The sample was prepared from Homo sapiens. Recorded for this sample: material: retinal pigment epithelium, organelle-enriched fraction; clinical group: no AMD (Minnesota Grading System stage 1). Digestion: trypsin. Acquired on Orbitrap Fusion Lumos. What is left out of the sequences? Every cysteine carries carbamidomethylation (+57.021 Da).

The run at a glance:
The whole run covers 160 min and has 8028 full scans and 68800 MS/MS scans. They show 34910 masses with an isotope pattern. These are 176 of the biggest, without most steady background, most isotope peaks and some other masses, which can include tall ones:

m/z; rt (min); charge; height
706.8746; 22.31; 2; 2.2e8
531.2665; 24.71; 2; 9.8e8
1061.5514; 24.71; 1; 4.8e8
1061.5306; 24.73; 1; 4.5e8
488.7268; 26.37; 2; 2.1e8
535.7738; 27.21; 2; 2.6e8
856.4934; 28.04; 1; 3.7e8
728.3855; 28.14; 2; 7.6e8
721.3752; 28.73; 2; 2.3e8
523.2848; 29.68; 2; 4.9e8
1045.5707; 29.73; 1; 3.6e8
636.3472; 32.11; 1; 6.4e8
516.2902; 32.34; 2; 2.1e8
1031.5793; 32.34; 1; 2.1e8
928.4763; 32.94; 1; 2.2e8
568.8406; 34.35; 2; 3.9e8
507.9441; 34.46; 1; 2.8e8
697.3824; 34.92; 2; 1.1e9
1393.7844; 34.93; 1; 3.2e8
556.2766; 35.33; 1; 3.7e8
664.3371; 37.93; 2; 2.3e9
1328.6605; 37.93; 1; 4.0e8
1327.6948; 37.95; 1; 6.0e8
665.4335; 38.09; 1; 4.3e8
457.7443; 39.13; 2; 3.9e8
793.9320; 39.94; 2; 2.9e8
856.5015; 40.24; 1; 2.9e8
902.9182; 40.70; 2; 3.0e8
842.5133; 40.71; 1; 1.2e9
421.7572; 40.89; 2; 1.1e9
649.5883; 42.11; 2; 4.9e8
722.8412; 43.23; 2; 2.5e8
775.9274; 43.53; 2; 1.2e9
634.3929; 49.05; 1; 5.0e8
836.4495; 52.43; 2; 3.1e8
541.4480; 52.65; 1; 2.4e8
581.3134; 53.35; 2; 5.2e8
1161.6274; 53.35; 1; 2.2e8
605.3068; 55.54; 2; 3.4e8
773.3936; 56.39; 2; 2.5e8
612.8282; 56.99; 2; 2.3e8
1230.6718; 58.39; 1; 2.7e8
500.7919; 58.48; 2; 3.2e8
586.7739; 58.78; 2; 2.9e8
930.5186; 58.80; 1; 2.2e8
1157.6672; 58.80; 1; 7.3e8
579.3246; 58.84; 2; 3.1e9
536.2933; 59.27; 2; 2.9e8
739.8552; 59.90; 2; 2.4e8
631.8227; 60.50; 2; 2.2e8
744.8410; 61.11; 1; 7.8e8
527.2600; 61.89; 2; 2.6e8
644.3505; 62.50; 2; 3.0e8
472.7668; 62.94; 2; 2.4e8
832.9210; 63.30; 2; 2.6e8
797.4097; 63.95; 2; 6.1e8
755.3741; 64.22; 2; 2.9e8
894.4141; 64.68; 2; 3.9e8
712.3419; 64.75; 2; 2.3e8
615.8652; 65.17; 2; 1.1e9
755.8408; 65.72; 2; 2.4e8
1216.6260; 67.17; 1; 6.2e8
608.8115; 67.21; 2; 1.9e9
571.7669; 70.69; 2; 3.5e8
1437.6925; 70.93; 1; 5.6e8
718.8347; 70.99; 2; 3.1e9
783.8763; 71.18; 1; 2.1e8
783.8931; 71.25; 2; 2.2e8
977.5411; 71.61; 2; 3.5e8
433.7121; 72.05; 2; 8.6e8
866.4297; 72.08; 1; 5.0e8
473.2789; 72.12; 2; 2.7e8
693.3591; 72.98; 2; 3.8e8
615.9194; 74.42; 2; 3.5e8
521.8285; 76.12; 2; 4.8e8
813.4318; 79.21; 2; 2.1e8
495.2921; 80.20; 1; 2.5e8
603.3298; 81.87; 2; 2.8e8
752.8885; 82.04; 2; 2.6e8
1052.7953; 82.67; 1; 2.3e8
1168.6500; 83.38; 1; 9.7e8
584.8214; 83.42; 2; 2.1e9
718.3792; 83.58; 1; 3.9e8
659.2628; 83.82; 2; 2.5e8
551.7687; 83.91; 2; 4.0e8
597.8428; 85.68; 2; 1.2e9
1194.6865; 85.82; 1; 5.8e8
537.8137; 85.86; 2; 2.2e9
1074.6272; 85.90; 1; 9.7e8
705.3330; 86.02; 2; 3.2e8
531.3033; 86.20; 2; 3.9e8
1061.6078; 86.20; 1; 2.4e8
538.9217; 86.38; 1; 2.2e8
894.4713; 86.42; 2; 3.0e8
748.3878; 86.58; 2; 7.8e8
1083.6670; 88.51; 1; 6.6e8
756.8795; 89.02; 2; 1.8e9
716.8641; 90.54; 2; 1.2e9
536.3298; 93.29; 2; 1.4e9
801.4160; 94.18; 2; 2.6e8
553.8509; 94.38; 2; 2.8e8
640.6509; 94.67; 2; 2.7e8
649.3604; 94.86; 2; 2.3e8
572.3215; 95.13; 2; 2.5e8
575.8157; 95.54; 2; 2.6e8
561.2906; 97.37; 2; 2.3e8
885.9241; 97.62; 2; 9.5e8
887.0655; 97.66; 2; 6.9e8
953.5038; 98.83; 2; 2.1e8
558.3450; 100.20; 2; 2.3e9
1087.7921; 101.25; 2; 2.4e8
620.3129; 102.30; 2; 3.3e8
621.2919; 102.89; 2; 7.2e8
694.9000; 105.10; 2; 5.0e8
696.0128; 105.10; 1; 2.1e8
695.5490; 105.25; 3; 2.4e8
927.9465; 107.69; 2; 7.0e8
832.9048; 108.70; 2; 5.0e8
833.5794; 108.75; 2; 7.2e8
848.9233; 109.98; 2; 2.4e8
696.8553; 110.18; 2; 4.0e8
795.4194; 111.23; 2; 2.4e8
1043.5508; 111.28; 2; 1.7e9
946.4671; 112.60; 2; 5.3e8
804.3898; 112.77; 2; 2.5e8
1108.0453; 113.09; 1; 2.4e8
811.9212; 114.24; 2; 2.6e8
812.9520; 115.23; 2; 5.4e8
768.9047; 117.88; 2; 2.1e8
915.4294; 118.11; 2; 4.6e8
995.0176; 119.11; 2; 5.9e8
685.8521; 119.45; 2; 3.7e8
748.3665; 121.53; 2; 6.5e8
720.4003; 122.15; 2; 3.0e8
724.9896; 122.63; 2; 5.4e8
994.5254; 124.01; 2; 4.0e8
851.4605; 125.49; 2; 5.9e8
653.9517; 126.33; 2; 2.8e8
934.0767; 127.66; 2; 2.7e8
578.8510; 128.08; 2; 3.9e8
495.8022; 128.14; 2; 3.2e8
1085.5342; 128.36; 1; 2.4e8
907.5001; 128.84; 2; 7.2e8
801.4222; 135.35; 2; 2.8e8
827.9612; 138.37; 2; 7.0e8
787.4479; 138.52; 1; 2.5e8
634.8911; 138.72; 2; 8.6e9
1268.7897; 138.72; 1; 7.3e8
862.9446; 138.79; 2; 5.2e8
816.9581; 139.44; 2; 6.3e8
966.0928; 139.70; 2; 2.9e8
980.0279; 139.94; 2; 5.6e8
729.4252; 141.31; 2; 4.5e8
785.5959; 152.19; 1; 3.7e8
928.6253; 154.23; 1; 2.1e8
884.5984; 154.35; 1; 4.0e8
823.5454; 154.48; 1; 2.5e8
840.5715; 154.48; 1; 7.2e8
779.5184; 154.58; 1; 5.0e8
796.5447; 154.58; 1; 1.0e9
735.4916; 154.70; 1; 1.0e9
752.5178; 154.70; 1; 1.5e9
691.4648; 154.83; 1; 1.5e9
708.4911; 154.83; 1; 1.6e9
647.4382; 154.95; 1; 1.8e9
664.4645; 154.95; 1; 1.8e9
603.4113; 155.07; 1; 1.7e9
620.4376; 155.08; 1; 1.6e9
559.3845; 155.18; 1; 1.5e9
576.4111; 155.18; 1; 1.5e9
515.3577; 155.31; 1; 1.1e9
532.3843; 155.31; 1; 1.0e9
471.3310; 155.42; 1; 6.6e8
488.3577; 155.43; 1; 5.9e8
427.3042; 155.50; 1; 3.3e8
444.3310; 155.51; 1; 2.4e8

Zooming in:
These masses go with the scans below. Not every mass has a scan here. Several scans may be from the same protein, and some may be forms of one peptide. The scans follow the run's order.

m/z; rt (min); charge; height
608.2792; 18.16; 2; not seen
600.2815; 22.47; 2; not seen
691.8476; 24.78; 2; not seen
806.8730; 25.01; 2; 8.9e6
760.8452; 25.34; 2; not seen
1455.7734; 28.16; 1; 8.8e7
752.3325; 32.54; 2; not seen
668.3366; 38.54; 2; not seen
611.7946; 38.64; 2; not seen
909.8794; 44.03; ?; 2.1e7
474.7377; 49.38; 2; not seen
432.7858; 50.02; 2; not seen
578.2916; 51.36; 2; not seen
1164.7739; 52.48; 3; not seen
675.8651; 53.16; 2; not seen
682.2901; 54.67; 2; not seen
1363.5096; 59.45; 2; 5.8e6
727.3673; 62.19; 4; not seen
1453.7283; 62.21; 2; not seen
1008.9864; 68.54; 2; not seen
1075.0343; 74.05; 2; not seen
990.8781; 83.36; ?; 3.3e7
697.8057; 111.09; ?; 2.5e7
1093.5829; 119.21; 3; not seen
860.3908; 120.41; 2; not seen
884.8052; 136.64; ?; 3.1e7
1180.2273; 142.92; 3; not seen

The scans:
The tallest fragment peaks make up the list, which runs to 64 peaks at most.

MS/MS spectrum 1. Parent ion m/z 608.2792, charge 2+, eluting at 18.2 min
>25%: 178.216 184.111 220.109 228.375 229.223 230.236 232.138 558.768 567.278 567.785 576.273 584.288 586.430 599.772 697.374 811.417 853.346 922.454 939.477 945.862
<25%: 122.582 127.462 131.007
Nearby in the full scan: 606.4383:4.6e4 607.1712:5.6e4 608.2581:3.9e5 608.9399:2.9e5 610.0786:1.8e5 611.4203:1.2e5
Peptide call: EM[Oxidation]QNLSQHGR
Certainty: secure
Interpreted peaks:
y_2 232.14
y_5 584.29
y_6 697.37
y_7 811.42
y_8 939.48
y_8-NH3 922.45
p-NH3²⁺ 599.77

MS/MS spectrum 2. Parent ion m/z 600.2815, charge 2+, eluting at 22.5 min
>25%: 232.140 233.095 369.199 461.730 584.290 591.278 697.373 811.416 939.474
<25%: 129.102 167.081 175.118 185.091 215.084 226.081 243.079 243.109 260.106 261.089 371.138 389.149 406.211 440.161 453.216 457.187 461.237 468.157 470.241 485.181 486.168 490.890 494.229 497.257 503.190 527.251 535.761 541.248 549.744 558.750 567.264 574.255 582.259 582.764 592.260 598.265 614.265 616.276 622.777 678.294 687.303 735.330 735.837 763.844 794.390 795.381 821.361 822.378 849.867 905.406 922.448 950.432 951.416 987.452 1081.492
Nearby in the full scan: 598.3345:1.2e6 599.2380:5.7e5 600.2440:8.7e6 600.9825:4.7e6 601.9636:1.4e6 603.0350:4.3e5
Compared with scan 1, this peptide measures about 16.00 Da lighter. Recurring here: scan 1's y_2, y_5, y_6, y_7 and y_8.
Peptide call: EMQNLSQHGR
Certainty: secure
Interpreted peaks:
y_1 175.12
y_2 232.14
y_3 369.20
y_4 497.26
y_5 584.29
y_6 697.37
y_7 811.42
y_7²⁺ 406.21
y_8 939.47
y_8²⁺ 470.24
y_9²⁺ 535.76
b_2 261.09
b_3 389.15
b_4 503.19
b_5 616.28
y_5-NH3 567.26
y_7-NH3 794.39
y_8-NH3 922.45
y_8-H2O²⁺ 461.24
y_8-NH3²⁺ 461.73
y_9-NH3²⁺ 527.25
b_2-H2O 243.08
b_3-H2O 371.14
b_4-H2O 485.18
b_4-NH3 486.17
b_5-H2O 598.27
a_2 233.10
p-H2O²⁺ 591.28
int QN 243.11
int MQ 260.11

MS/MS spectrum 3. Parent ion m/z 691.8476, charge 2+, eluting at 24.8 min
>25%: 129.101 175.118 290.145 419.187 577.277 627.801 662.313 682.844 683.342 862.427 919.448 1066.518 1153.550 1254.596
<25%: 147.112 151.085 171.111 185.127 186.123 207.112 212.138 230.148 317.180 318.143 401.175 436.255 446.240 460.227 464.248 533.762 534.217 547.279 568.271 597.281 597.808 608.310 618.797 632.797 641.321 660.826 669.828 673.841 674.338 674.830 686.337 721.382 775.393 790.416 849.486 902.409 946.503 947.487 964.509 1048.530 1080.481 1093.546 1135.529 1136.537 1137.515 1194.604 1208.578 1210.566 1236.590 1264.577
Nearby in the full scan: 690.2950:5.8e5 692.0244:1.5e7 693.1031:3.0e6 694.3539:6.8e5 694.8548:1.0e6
Peptide call: KTSFGSLKDEDR
Certainty: secure
Interpreted peaks:
y_1 175.12
y_2 290.15
y_3 419.19
y_4 534.22
y_5 662.31
y_6 775.39
y_7 862.43
y_8 919.45
y_8²⁺ 460.23
y_9 1066.52
y_9²⁺ 533.76
y_10 1153.55
y_10²⁺ 577.28
y_11 1254.60
y_11²⁺ 627.80
b_2 230.15
b_3 317.18
b_4 464.25
b_6 608.31
b_7 721.38
b_8 849.49
b_9 964.51
b_10 1093.55
b_10²⁺ 547.28
b_11 1208.58
y_3-H2O 401.18
y_8-NH3 902.41
y_10-H2O 1135.53
y_10-NH3 1136.54
y_10-H2O²⁺ 568.27
y_11-H2O 1236.59
y_11-H2O²⁺ 618.80
b_2-H2O 212.14
b_4-H2O 446.24
b_9-H2O 946.50
b_9-NH3 947.49
a_4 436.26
p-H2O²⁺ 682.84
p-NH3²⁺ 683.34

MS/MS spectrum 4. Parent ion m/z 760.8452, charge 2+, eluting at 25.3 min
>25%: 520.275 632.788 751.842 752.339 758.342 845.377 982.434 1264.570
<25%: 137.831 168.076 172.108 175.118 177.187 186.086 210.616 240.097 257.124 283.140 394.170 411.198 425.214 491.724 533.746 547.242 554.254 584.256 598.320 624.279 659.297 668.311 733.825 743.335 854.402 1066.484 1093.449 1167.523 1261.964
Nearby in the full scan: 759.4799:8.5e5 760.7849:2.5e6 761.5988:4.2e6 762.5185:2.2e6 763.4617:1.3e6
Peptide call: QGAPGQHSGFEYSR
Certainty: secure
Interpreted peaks:
y_1 175.12
y_3 425.21
y_4 554.25
y_6 758.34
y_7 845.38
y_8 982.43
y_8²⁺ 491.72
y_10 1167.52
y_10²⁺ 584.26
y_11 1264.57
y_11²⁺ 632.79
y_12²⁺ 668.31
b_2 186.09
b_3 257.12
b_5 411.20
y_9-NH3²⁺ 547.24
y_11-NH3²⁺ 624.28
b_2-H2O 168.08
b_3-NH3 240.10
b_5-NH3 394.17
p-H2O²⁺ 751.84
p-NH3²⁺ 752.34
int PGQ 283.14

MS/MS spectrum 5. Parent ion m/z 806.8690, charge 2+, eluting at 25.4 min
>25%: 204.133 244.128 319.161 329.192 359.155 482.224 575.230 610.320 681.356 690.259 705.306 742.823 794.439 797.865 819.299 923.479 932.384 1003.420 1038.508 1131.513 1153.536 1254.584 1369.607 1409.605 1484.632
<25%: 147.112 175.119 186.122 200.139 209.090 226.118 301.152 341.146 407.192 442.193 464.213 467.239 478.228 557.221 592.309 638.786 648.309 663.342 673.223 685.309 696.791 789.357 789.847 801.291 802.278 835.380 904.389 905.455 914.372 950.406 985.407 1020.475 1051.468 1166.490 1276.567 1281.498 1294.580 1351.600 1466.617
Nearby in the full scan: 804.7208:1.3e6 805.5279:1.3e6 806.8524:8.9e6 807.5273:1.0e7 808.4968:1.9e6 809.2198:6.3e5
Peptide call: KDDTDDEIAKYDGK
Certainty: secure
Interpreted peaks:
y_1 147.11
y_2 204.13
y_3 319.16
y_4 482.22
y_5 610.32
y_6 681.36
y_7 794.44
y_8 923.48
y_9 1038.51
y_10 1153.54
y_11 1254.58
y_12 1369.61
y_12²⁺ 685.31
y_13 1484.63
y_13²⁺ 742.82
b_2 244.13
b_3 359.16
b_5 575.23
b_6 690.26
b_7 819.30
b_8 932.38
b_9 1003.42
b_10 1131.51
b_11 1294.58
b_12 1409.61
b_12²⁺ 705.31
b_13 1466.62
y_2-H2O 186.12
y_3-H2O 301.15
y_4-H2O 464.21
y_5-H2O 592.31
y_6-H2O 663.34
y_12-H2O 1351.60
b_2-H2O 226.12
b_3-H2O 341.15
b_4-H2O 442.19
b_5-H2O 557.22
b_7-H2O 801.29
b_7-NH3 802.28
b_8-H2O 914.37
b_9-H2O 985.41
b_11-H2O 1276.57
b_11-H2O²⁺ 638.79
b_12-NH3²⁺ 696.79
a_8 904.39
p-H2O²⁺ 797.87
int AK 200.14
int KYD 407.19
int AKYD 478.23

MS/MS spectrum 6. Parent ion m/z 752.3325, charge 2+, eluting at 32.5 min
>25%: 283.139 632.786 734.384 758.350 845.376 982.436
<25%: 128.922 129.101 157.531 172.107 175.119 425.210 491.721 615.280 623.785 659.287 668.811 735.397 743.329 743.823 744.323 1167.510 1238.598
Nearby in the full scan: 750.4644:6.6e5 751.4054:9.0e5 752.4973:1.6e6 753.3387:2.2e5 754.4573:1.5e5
Compared with scan 4, the neutral mass is about 17.03 Da lighter. The peaks in common include that scan's y_1, y_3, y_6, y_7, y_8, y_8²⁺, y_10 and y_11²⁺.
Peptide call: [Gln->pyro-Glu]-QGAPGQHSGFEYSR
Certainty: secure
Interpreted peaks:
y_1 175.12
y_3 425.21
y_6 758.35
y_7 845.38
y_8 982.44
y_8²⁺ 491.72
y_10 1167.51
y_11²⁺ 632.79
b_7 659.29
y_11-H2O²⁺ 623.79
p-H2O²⁺ 743.33
p-NH3²⁺ 743.82
int PGQ 283.14
p-NH3²⁺ isotope 744.32

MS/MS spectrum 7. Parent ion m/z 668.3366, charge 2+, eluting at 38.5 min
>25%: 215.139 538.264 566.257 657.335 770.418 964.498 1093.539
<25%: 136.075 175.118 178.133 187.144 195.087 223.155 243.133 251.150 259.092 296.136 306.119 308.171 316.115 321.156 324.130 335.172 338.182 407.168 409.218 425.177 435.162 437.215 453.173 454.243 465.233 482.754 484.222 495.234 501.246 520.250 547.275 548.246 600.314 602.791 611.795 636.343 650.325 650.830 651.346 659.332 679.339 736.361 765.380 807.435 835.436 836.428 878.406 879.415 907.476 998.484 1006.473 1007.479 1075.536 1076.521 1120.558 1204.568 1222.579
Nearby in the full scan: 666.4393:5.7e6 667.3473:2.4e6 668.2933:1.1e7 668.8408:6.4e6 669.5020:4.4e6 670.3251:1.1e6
Peptide call: IEEGHIGVYYR
Certainty: secure
Interpreted peaks:
y_1 175.12
y_2 338.18
y_3 501.25
y_4 600.31
y_5 657.34
y_6 770.42
y_7 907.48
y_7²⁺ 454.24
y_8 964.50
y_8²⁺ 482.75
y_9 1093.54
y_9²⁺ 547.28
y_10 1222.58
y_10²⁺ 611.80
b_2 243.13
b_5 566.26
b_6 679.34
b_7 736.36
b_8 835.44
b_9 998.48
y_2-NH3 321.16
y_3-NH3 484.22
y_9-H2O 1075.54
y_9-NH3 1076.52
y_9-H2O²⁺ 538.26
y_10-H2O 1204.57
y_10-H2O²⁺ 602.79
b_5-H2O 548.25
a_2 215.14
a_6 651.35
a_8 807.44
p-H2O²⁺ 659.33
int GH 195.09
int HI-CO 223.16
int HI 251.15
int EE 259.09
int EGH-H2O 306.12
int GHI 308.17
int EEG 316.12
int EGH 324.13
int EGHI 437.22
int EEGH 453.17
imm Y 136.08

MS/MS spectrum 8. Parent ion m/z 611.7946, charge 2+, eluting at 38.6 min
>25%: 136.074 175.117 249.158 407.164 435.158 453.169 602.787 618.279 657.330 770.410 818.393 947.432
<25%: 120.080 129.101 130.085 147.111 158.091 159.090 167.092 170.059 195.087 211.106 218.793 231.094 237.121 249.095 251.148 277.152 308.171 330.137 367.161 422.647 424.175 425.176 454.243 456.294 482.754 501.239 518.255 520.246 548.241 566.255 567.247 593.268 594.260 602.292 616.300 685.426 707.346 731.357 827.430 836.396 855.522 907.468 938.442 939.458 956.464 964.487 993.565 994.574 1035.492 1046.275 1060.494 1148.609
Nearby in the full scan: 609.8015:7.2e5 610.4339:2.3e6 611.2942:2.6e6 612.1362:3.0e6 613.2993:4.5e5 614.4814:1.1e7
Relative to scan 7, the neutral mass is about 113.08 Da lighter. Shared peaks include that scan's y_1, y_3, y_5, y_6, y_7, y_7²⁺, y_8 and y_8²⁺. Shifted by that mass: that scan's b_5 to 453.17 (b_4 here), b_6 to 566.26 (b_5 here).
Peptide call: EEGHIGVYYR
Certainty: secure
Interpreted peaks:
y_1 175.12
y_3 501.24
y_5 657.33
y_6 770.41
y_7 907.47
y_7²⁺ 454.24
y_8 964.49
y_8²⁺ 482.75
b_4 453.17
b_5 566.26
y_1-NH3 158.09
b_4-H2O 435.16
b_5-H2O 548.24
a_2 231.09
a_4 425.18
p-H2O²⁺ 602.79
int GH-CO 167.09
int GH 195.09
int HI 251.15
int GHI 308.17
imm Y 136.07

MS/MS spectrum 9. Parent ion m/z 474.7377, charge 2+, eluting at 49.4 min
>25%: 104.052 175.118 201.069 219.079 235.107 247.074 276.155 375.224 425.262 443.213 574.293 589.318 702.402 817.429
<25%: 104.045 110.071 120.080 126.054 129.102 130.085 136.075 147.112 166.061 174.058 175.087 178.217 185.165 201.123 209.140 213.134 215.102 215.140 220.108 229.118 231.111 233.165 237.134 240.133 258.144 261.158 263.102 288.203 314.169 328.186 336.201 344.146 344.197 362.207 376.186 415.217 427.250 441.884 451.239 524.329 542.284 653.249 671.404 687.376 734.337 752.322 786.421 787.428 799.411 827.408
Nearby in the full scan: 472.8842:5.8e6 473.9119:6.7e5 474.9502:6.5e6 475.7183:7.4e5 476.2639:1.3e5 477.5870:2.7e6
Peptide call: MDIDVVEK
Certainty: secure
Interpreted peaks:
y_1 147.11
y_2 276.16
y_3 375.22
y_5 589.32
y_6 702.40
y_7 817.43
b_2 247.07
y_1-H2O 129.10
y_1-NH3 130.09
y_2-H2O 258.14
y_7-H2O 799.41
a_2 219.08
int DI-CO 201.12
int DV 215.10
int DI 229.12
int DVV 314.17
int IDV 328.19
int DID 344.15
int DIDV 443.21
imm M 104.05

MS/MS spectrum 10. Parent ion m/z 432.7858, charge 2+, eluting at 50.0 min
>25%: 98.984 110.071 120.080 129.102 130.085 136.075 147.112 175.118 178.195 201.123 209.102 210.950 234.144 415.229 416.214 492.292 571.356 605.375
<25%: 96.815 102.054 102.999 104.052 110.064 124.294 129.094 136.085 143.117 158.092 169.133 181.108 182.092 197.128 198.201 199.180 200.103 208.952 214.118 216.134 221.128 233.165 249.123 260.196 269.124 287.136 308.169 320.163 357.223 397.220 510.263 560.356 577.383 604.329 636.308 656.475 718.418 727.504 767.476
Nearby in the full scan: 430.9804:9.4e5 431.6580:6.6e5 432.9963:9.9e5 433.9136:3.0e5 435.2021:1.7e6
Peptide call: HAVLALLK
Certainty: secure
Interpreted peaks:
y_1 147.11
y_2 260.20
y_7 727.50
b_2 209.10
b_3 308.17
b_5 492.29
b_6 605.38
y_1-H2O 129.10
y_1-NH3 130.09
a_2 181.11
a_6 577.38
imm H 110.07

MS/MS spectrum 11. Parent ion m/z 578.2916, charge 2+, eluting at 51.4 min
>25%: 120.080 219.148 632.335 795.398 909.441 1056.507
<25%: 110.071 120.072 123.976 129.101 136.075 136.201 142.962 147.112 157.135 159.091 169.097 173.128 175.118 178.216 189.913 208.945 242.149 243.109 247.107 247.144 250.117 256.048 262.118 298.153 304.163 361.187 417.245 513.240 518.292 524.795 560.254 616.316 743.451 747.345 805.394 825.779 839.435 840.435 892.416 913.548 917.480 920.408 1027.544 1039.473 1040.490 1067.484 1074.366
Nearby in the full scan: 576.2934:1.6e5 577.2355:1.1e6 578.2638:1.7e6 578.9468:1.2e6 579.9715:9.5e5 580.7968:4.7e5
Peptide call: VFNYNTLER
Certainty: secure
Interpreted peaks:
y_1 175.12
y_2 304.16
y_3 417.25
y_4 518.29
y_5 632.34
y_6 795.40
y_7 909.44
y_8 1056.51
b_2 247.14
b_3 361.19
y_7-NH3 892.42
y_8-NH3 1039.47
a_2 219.15
int FN 262.12
imm F 120.08
imm Y 136.08

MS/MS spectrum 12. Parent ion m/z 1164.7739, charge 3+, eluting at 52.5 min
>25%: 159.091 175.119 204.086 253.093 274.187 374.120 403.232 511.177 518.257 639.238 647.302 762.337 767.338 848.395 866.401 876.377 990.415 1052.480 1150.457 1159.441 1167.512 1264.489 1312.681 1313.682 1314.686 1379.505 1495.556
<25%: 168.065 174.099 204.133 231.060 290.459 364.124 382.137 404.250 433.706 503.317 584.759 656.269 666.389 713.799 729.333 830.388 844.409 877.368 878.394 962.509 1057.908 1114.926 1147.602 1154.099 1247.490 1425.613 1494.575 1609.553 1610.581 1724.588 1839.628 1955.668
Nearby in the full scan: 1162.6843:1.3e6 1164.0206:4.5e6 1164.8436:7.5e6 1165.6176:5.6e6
Peptide call: HDEEQKVWDEEIDDDDDDNCNNDEDEVR
Certainty: secure
Interpreted peaks:
y_1 175.12
y_2 274.19
y_3 403.23
y_4 518.26
y_5 647.30
y_6 762.34
y_7 876.38
y_8 990.42
y_9 1150.46
y_10 1264.49
y_11 1379.51
y_13 1609.55
y_14 1724.59
y_15 1839.63
b_2 253.09
b_3 382.14
b_4 511.18
b_5 639.24
b_6 767.34
b_7 866.40
b_7²⁺ 433.71
b_8 1052.48
b_9 1167.51
b_11 1425.61
b_18²⁺ 1114.93
b_3-H2O 364.12
b_7-H2O 848.40
int DD 231.06
int DEE 374.12
imm W 159.09

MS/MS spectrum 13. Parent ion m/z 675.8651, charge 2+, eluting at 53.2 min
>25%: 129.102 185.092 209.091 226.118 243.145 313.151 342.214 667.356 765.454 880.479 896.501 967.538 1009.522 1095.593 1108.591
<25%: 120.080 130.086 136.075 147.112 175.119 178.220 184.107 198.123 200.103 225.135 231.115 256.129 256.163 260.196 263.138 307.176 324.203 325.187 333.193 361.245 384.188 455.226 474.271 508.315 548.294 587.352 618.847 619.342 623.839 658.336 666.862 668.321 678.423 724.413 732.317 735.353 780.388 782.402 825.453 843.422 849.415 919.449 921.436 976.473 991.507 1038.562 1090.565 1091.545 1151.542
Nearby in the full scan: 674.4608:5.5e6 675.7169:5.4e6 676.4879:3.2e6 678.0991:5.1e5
Peptide call: NKVEDSGIFTIK
Certainty: secure
Interpreted peaks:
y_1 147.11
y_2 260.20
y_3 361.25
y_4 508.32
y_6 678.42
y_7 765.45
y_8 880.48
y_9 1009.52
y_10 1108.59
y_11²⁺ 618.85
b_2 243.15
b_3 342.21
b_8 843.42
b_10 1091.55
y_1-H2O 129.10
y_1-NH3 130.09
y_9-H2O 991.51
b_2-H2O 225.14
b_2-NH3 226.12
b_3-H2O 324.20
b_3-NH3 325.19
p-H2O²⁺ 666.86
p-NH3²⁺ 667.36
imm F 120.08

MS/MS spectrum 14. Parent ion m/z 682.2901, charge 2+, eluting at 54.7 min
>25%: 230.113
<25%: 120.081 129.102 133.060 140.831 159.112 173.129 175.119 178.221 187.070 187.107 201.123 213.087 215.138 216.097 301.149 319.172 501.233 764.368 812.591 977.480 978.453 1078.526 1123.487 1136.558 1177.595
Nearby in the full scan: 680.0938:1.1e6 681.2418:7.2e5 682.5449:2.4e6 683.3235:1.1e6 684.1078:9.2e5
Peptide call: unassigned
Some peaks fit a peptide that may have been co-isolated: SVVTGGVQSVMGSR (2+, m/z 682.35): y_1 175.12, b_2 187.11, y_3 319.17, y_7 764.37, y_10 977.48, y_11 1078.53, y_12 1177.60

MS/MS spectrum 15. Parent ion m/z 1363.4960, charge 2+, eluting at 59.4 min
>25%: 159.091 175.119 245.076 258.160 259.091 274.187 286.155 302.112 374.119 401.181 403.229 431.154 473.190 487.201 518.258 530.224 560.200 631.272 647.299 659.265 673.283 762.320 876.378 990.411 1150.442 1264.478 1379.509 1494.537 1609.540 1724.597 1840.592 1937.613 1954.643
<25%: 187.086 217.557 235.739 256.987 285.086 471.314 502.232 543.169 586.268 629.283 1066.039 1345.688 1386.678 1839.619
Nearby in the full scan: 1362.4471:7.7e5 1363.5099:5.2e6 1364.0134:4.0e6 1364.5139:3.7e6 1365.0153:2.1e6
Relative to scan 12, this peptide measures about 766.32 Da lighter. Recurring here: that scan's y_5, y_6, y_8, y_9, y_10, y_11, y_14 and y_15. Moved by the same mass: that scan's b_8 to 286.16 (b_2 here), b_9 to 401.18 (b_3 here).
Peptide call: VWDEEIDDDDDDNCNNDEDEVR
Certainty: secure
Interpreted peaks:
y_1 175.12
y_2 274.19
y_3 403.23
y_4 518.26
y_5 647.30
y_6 762.32
y_8 990.41
y_9 1150.44
y_10 1264.48
y_11 1379.51
y_12 1494.54
y_14 1724.60
y_15 1839.62
y_16 1954.64
b_2 286.16
b_3 401.18
b_4 530.22
b_5 659.27
y_5-H2O 629.28
y_16-NH3 1937.61
a_2 258.16
a_4 502.23
a_5 631.27
int DE 245.08
int EE 259.09
int WD 302.11
int DEE 374.12
int WDE 431.15
int EIDD 473.19
int DEEI 487.20
int WDEE 560.20
imm W 159.09

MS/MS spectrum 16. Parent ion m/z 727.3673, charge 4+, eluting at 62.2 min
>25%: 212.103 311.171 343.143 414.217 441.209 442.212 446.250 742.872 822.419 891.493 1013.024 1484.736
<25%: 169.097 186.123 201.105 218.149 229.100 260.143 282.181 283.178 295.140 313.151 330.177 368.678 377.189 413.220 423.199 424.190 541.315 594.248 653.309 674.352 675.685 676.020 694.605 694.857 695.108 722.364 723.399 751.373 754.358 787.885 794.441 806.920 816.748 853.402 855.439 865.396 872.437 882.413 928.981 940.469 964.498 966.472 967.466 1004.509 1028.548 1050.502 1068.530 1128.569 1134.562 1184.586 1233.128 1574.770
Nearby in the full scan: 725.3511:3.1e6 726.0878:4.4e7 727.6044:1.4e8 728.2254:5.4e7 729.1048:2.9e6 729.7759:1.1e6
Peptide call: MPNVPNTQPAIMKPTEEHPAYTQIAK
Certainty: secure
Interpreted peaks:
y_2 218.15
y_6 723.40
y_7 794.44
y_8 891.49
y_8²⁺ 446.25
y_9 1028.55
y_13 1484.74
y_13²⁺ 742.87
y_14²⁺ 806.92
y_15²⁺ 872.44
y_16²⁺ 928.98
y_17²⁺ 964.50
y_18²⁺ 1013.02
y_18³⁺ 675.69
y_22²⁺ 1233.13
y_22³⁺ 822.42
y_23³⁺ 855.44
y_25⁴⁺ 694.61
b_2 229.10
b_3 343.14
b_4 442.21
b_6 653.31
b_7 754.36
b_8 882.41
b_10 1050.50
y_18-NH3²⁺ 1004.51
a_2 201.11
a_4 414.22
int PA 169.10
int PN 212.10
int MK 260.14
int PAI 282.18
int PNT-H2O 295.14
int PNV 311.17
int PNT 313.15
int PAIM 413.22
int PNTQ 441.21
int PAIMK 541.32
int PTEEH 594.25
int PAYTQI 674.35
y_18³⁺ isotope 676.02
y_25⁴⁺ isotope 694.86
y_25⁴⁺ 2nd isotope 695.11

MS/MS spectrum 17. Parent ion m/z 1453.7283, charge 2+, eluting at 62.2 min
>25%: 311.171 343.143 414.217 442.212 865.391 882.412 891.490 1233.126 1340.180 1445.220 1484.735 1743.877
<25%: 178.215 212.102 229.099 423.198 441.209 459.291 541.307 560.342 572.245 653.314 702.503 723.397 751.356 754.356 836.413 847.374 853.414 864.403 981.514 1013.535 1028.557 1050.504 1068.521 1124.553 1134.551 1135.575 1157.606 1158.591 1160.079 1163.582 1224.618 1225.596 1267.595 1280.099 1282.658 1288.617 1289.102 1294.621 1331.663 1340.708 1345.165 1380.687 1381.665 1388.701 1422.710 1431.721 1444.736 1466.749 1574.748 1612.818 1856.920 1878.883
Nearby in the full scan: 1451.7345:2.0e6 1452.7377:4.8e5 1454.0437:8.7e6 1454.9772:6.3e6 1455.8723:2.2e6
The same neutral mass as scan 16, in a different charge state and at about the same time. Recurring here: that scan's b_7, b_8, b_10, y_6, y_8, y_9, y_13 and y_22²⁺.
Peptide call: MPNVPNTQPAIMKPTEEHPAYTQIAK
Certainty: secure
Interpreted peaks:
y_4 459.29
y_5 560.34
y_6 723.40
y_8 891.49
y_9 1028.56
y_10 1157.61
y_13 1484.74
y_14 1612.82
y_15 1743.88
y_22²⁺ 1233.13
y_23²⁺ 1282.66
b_2 229.10
b_3 343.14
b_4 442.21
b_6 653.31
b_7 754.36
b_8 882.41
b_10 1050.50
b_11 1163.58
b_12 1294.62
b_13 1422.71
b_17 1878.88
b_23²⁺ 1288.62
b_24²⁺ 1345.17
b_25²⁺ 1380.69
y_13-H2O 1466.75
y_22-NH3²⁺ 1224.62
b_8-H2O 864.40
b_8-NH3 865.39
b_23-NH3²⁺ 1280.10
a_4 414.22
p-H2O²⁺ 1444.74
p-NH3²⁺ 1445.22
int PN 212.10
int PNV 311.17
int PNTQ 441.21

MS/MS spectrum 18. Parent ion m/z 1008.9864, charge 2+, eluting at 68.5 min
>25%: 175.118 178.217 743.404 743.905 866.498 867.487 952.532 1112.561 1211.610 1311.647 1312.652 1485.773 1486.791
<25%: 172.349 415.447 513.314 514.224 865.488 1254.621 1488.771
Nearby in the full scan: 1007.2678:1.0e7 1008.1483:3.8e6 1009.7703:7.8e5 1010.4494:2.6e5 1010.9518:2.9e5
Peptide call: not identified

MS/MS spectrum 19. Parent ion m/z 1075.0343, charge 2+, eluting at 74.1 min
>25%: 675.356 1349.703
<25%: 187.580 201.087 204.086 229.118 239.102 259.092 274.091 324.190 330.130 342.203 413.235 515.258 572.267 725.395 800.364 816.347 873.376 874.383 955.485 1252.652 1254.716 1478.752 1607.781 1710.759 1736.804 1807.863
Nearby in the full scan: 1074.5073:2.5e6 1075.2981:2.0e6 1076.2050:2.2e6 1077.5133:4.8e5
Peptide call: EVIAEEEPPTVTEPLPENR
Certainty: secure
Interpreted peaks:
y_4 515.26
y_6 725.40
y_8 955.49
y_11 1252.65
y_12 1349.70
y_12²⁺ 675.36
y_13 1478.75
y_14 1607.78
y_16 1807.86
b_2 229.12
b_3 342.20
b_4 413.24
b_7 800.36
b_3-H2O 324.19
int AE 201.09
int EE 259.09
int AEE 330.13

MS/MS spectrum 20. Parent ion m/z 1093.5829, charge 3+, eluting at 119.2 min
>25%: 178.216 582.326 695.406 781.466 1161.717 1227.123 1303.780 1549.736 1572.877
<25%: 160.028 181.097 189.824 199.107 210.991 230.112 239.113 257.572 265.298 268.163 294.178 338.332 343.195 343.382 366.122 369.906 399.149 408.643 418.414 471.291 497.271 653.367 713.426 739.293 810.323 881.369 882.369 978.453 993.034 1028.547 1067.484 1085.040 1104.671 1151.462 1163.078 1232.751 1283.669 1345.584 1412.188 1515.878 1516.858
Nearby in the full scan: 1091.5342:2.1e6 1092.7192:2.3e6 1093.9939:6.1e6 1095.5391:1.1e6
Peptide call: LTAGLGSLIPEGDAGPDAAGPDAAGPLLPGRPQVK
Certainty: probable
Interpreted peaks:
y_4 471.29
y_7 781.47
y_10 1104.67
y_11 1161.72
y_12 1232.75
y_13 1303.78
y_15 1515.88
y_16 1572.88
y_26²⁺ 1227.12
y_27²⁺ 1283.67
b_4 343.20
b_8 713.43
b_3-H2O 268.16
b_7-H2O 582.33
b_8-H2O 695.41
int TAG 230.11
int PEGD 399.15

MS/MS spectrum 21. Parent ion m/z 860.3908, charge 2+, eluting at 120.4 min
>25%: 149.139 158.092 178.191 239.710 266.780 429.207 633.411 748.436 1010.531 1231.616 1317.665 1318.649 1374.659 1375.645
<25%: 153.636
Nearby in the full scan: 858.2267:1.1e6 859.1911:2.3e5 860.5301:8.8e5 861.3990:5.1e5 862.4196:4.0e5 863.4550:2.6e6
Peptide call: NACGSGYDFDVFVVR[Methyl]
Certainty: outside chance
Interpreted peaks:
y_5 633.41
y_6 748.44
y_8 1010.53
y_11 1317.67
y_12 1374.66
a_2 158.09

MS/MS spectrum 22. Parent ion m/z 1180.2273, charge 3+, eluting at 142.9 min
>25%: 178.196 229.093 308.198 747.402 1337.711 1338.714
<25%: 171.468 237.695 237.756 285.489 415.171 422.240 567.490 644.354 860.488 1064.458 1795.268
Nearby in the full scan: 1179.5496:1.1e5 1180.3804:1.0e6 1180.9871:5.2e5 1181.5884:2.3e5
Peptide call: NNWPPLPSNFPVGPCFYQDFSVDIPVEFQK
Certainty: uncertain
Interpreted peaks:
y_3 422.24
y_6 747.40
y_7 860.49
b_2 229.09
b_3 415.17
int PPL 308.20

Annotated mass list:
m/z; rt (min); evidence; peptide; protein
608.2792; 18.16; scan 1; EM[Oxidation]QNLSQHGR; SCAMP1
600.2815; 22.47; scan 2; EMQNLSQHGR; SCAMP1
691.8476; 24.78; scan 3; KTSFGSLKDEDR; NDUFV1
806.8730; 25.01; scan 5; KDDTDDEIAKYDGK; CANX
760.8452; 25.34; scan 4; QGAPGQHSGFEYSR; CTH
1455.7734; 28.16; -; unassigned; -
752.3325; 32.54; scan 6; [Gln->pyro-Glu]-QGAPGQHSGFEYSR; CTH
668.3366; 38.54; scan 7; IEEGHIGVYYR; ERLIN2
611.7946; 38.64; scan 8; EEGHIGVYYR; ERLIN2
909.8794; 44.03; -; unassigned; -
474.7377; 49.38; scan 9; MDIDVVEK; ABCA4
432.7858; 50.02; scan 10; HAVLALLK; TSC2
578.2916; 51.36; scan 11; VFNYNTLER; COPB2
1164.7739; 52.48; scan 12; HDEEQKVWDEEIDDDDDDNCNNDEDEVR; ERMN
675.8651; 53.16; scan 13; NKVEDSGIFTIK; MAN2A1
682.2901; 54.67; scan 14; unassigned; -
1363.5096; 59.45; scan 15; VWDEEIDDDDDDNCNNDEDEVR; ERMN
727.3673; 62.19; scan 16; MPNVPNTQPAIMKPTEEHPAYTQIAK; SCAMP1
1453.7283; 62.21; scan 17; MPNVPNTQPAIMKPTEEHPAYTQIAK; SCAMP1
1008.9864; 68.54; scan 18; unassigned; -
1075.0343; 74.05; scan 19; EVIAEEEPPTVTEPLPENR; AKAP12
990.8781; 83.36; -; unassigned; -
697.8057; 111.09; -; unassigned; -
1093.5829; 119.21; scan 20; LTAGLGSLIPEGDAGPDAAGPDAAGPLLPGRPQVK; CPD
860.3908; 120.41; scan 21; NACGSGYDFDVFVVR[Methyl] (only a guess); NDUFV1, if the peptide is right
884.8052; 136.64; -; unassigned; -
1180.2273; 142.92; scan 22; NNWPPLPSNFPVGPCFYQDFSVDIPVEFQK (uncertain); SCAMP1, if the peptide is right

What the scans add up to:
- Scans 1, 2, 16 and 17: 2 peptides of Secretory carrier-associated membrane protein 1 (SCAMP1, O15126). These scans cover residues 53-78 and 107-116 of its 338 residues. Scan 22 may belong here too.
- Scans 7 and 8: 2 peptides of Erlin-2 (ERLIN2, O94905). These scans cover residues 26-36 of its 339 residues.
- Scans 12 and 15: 2 peptides of Ermin (ERMN, Q8TAM6). These scans cover residues 175-202 of its 284 residues.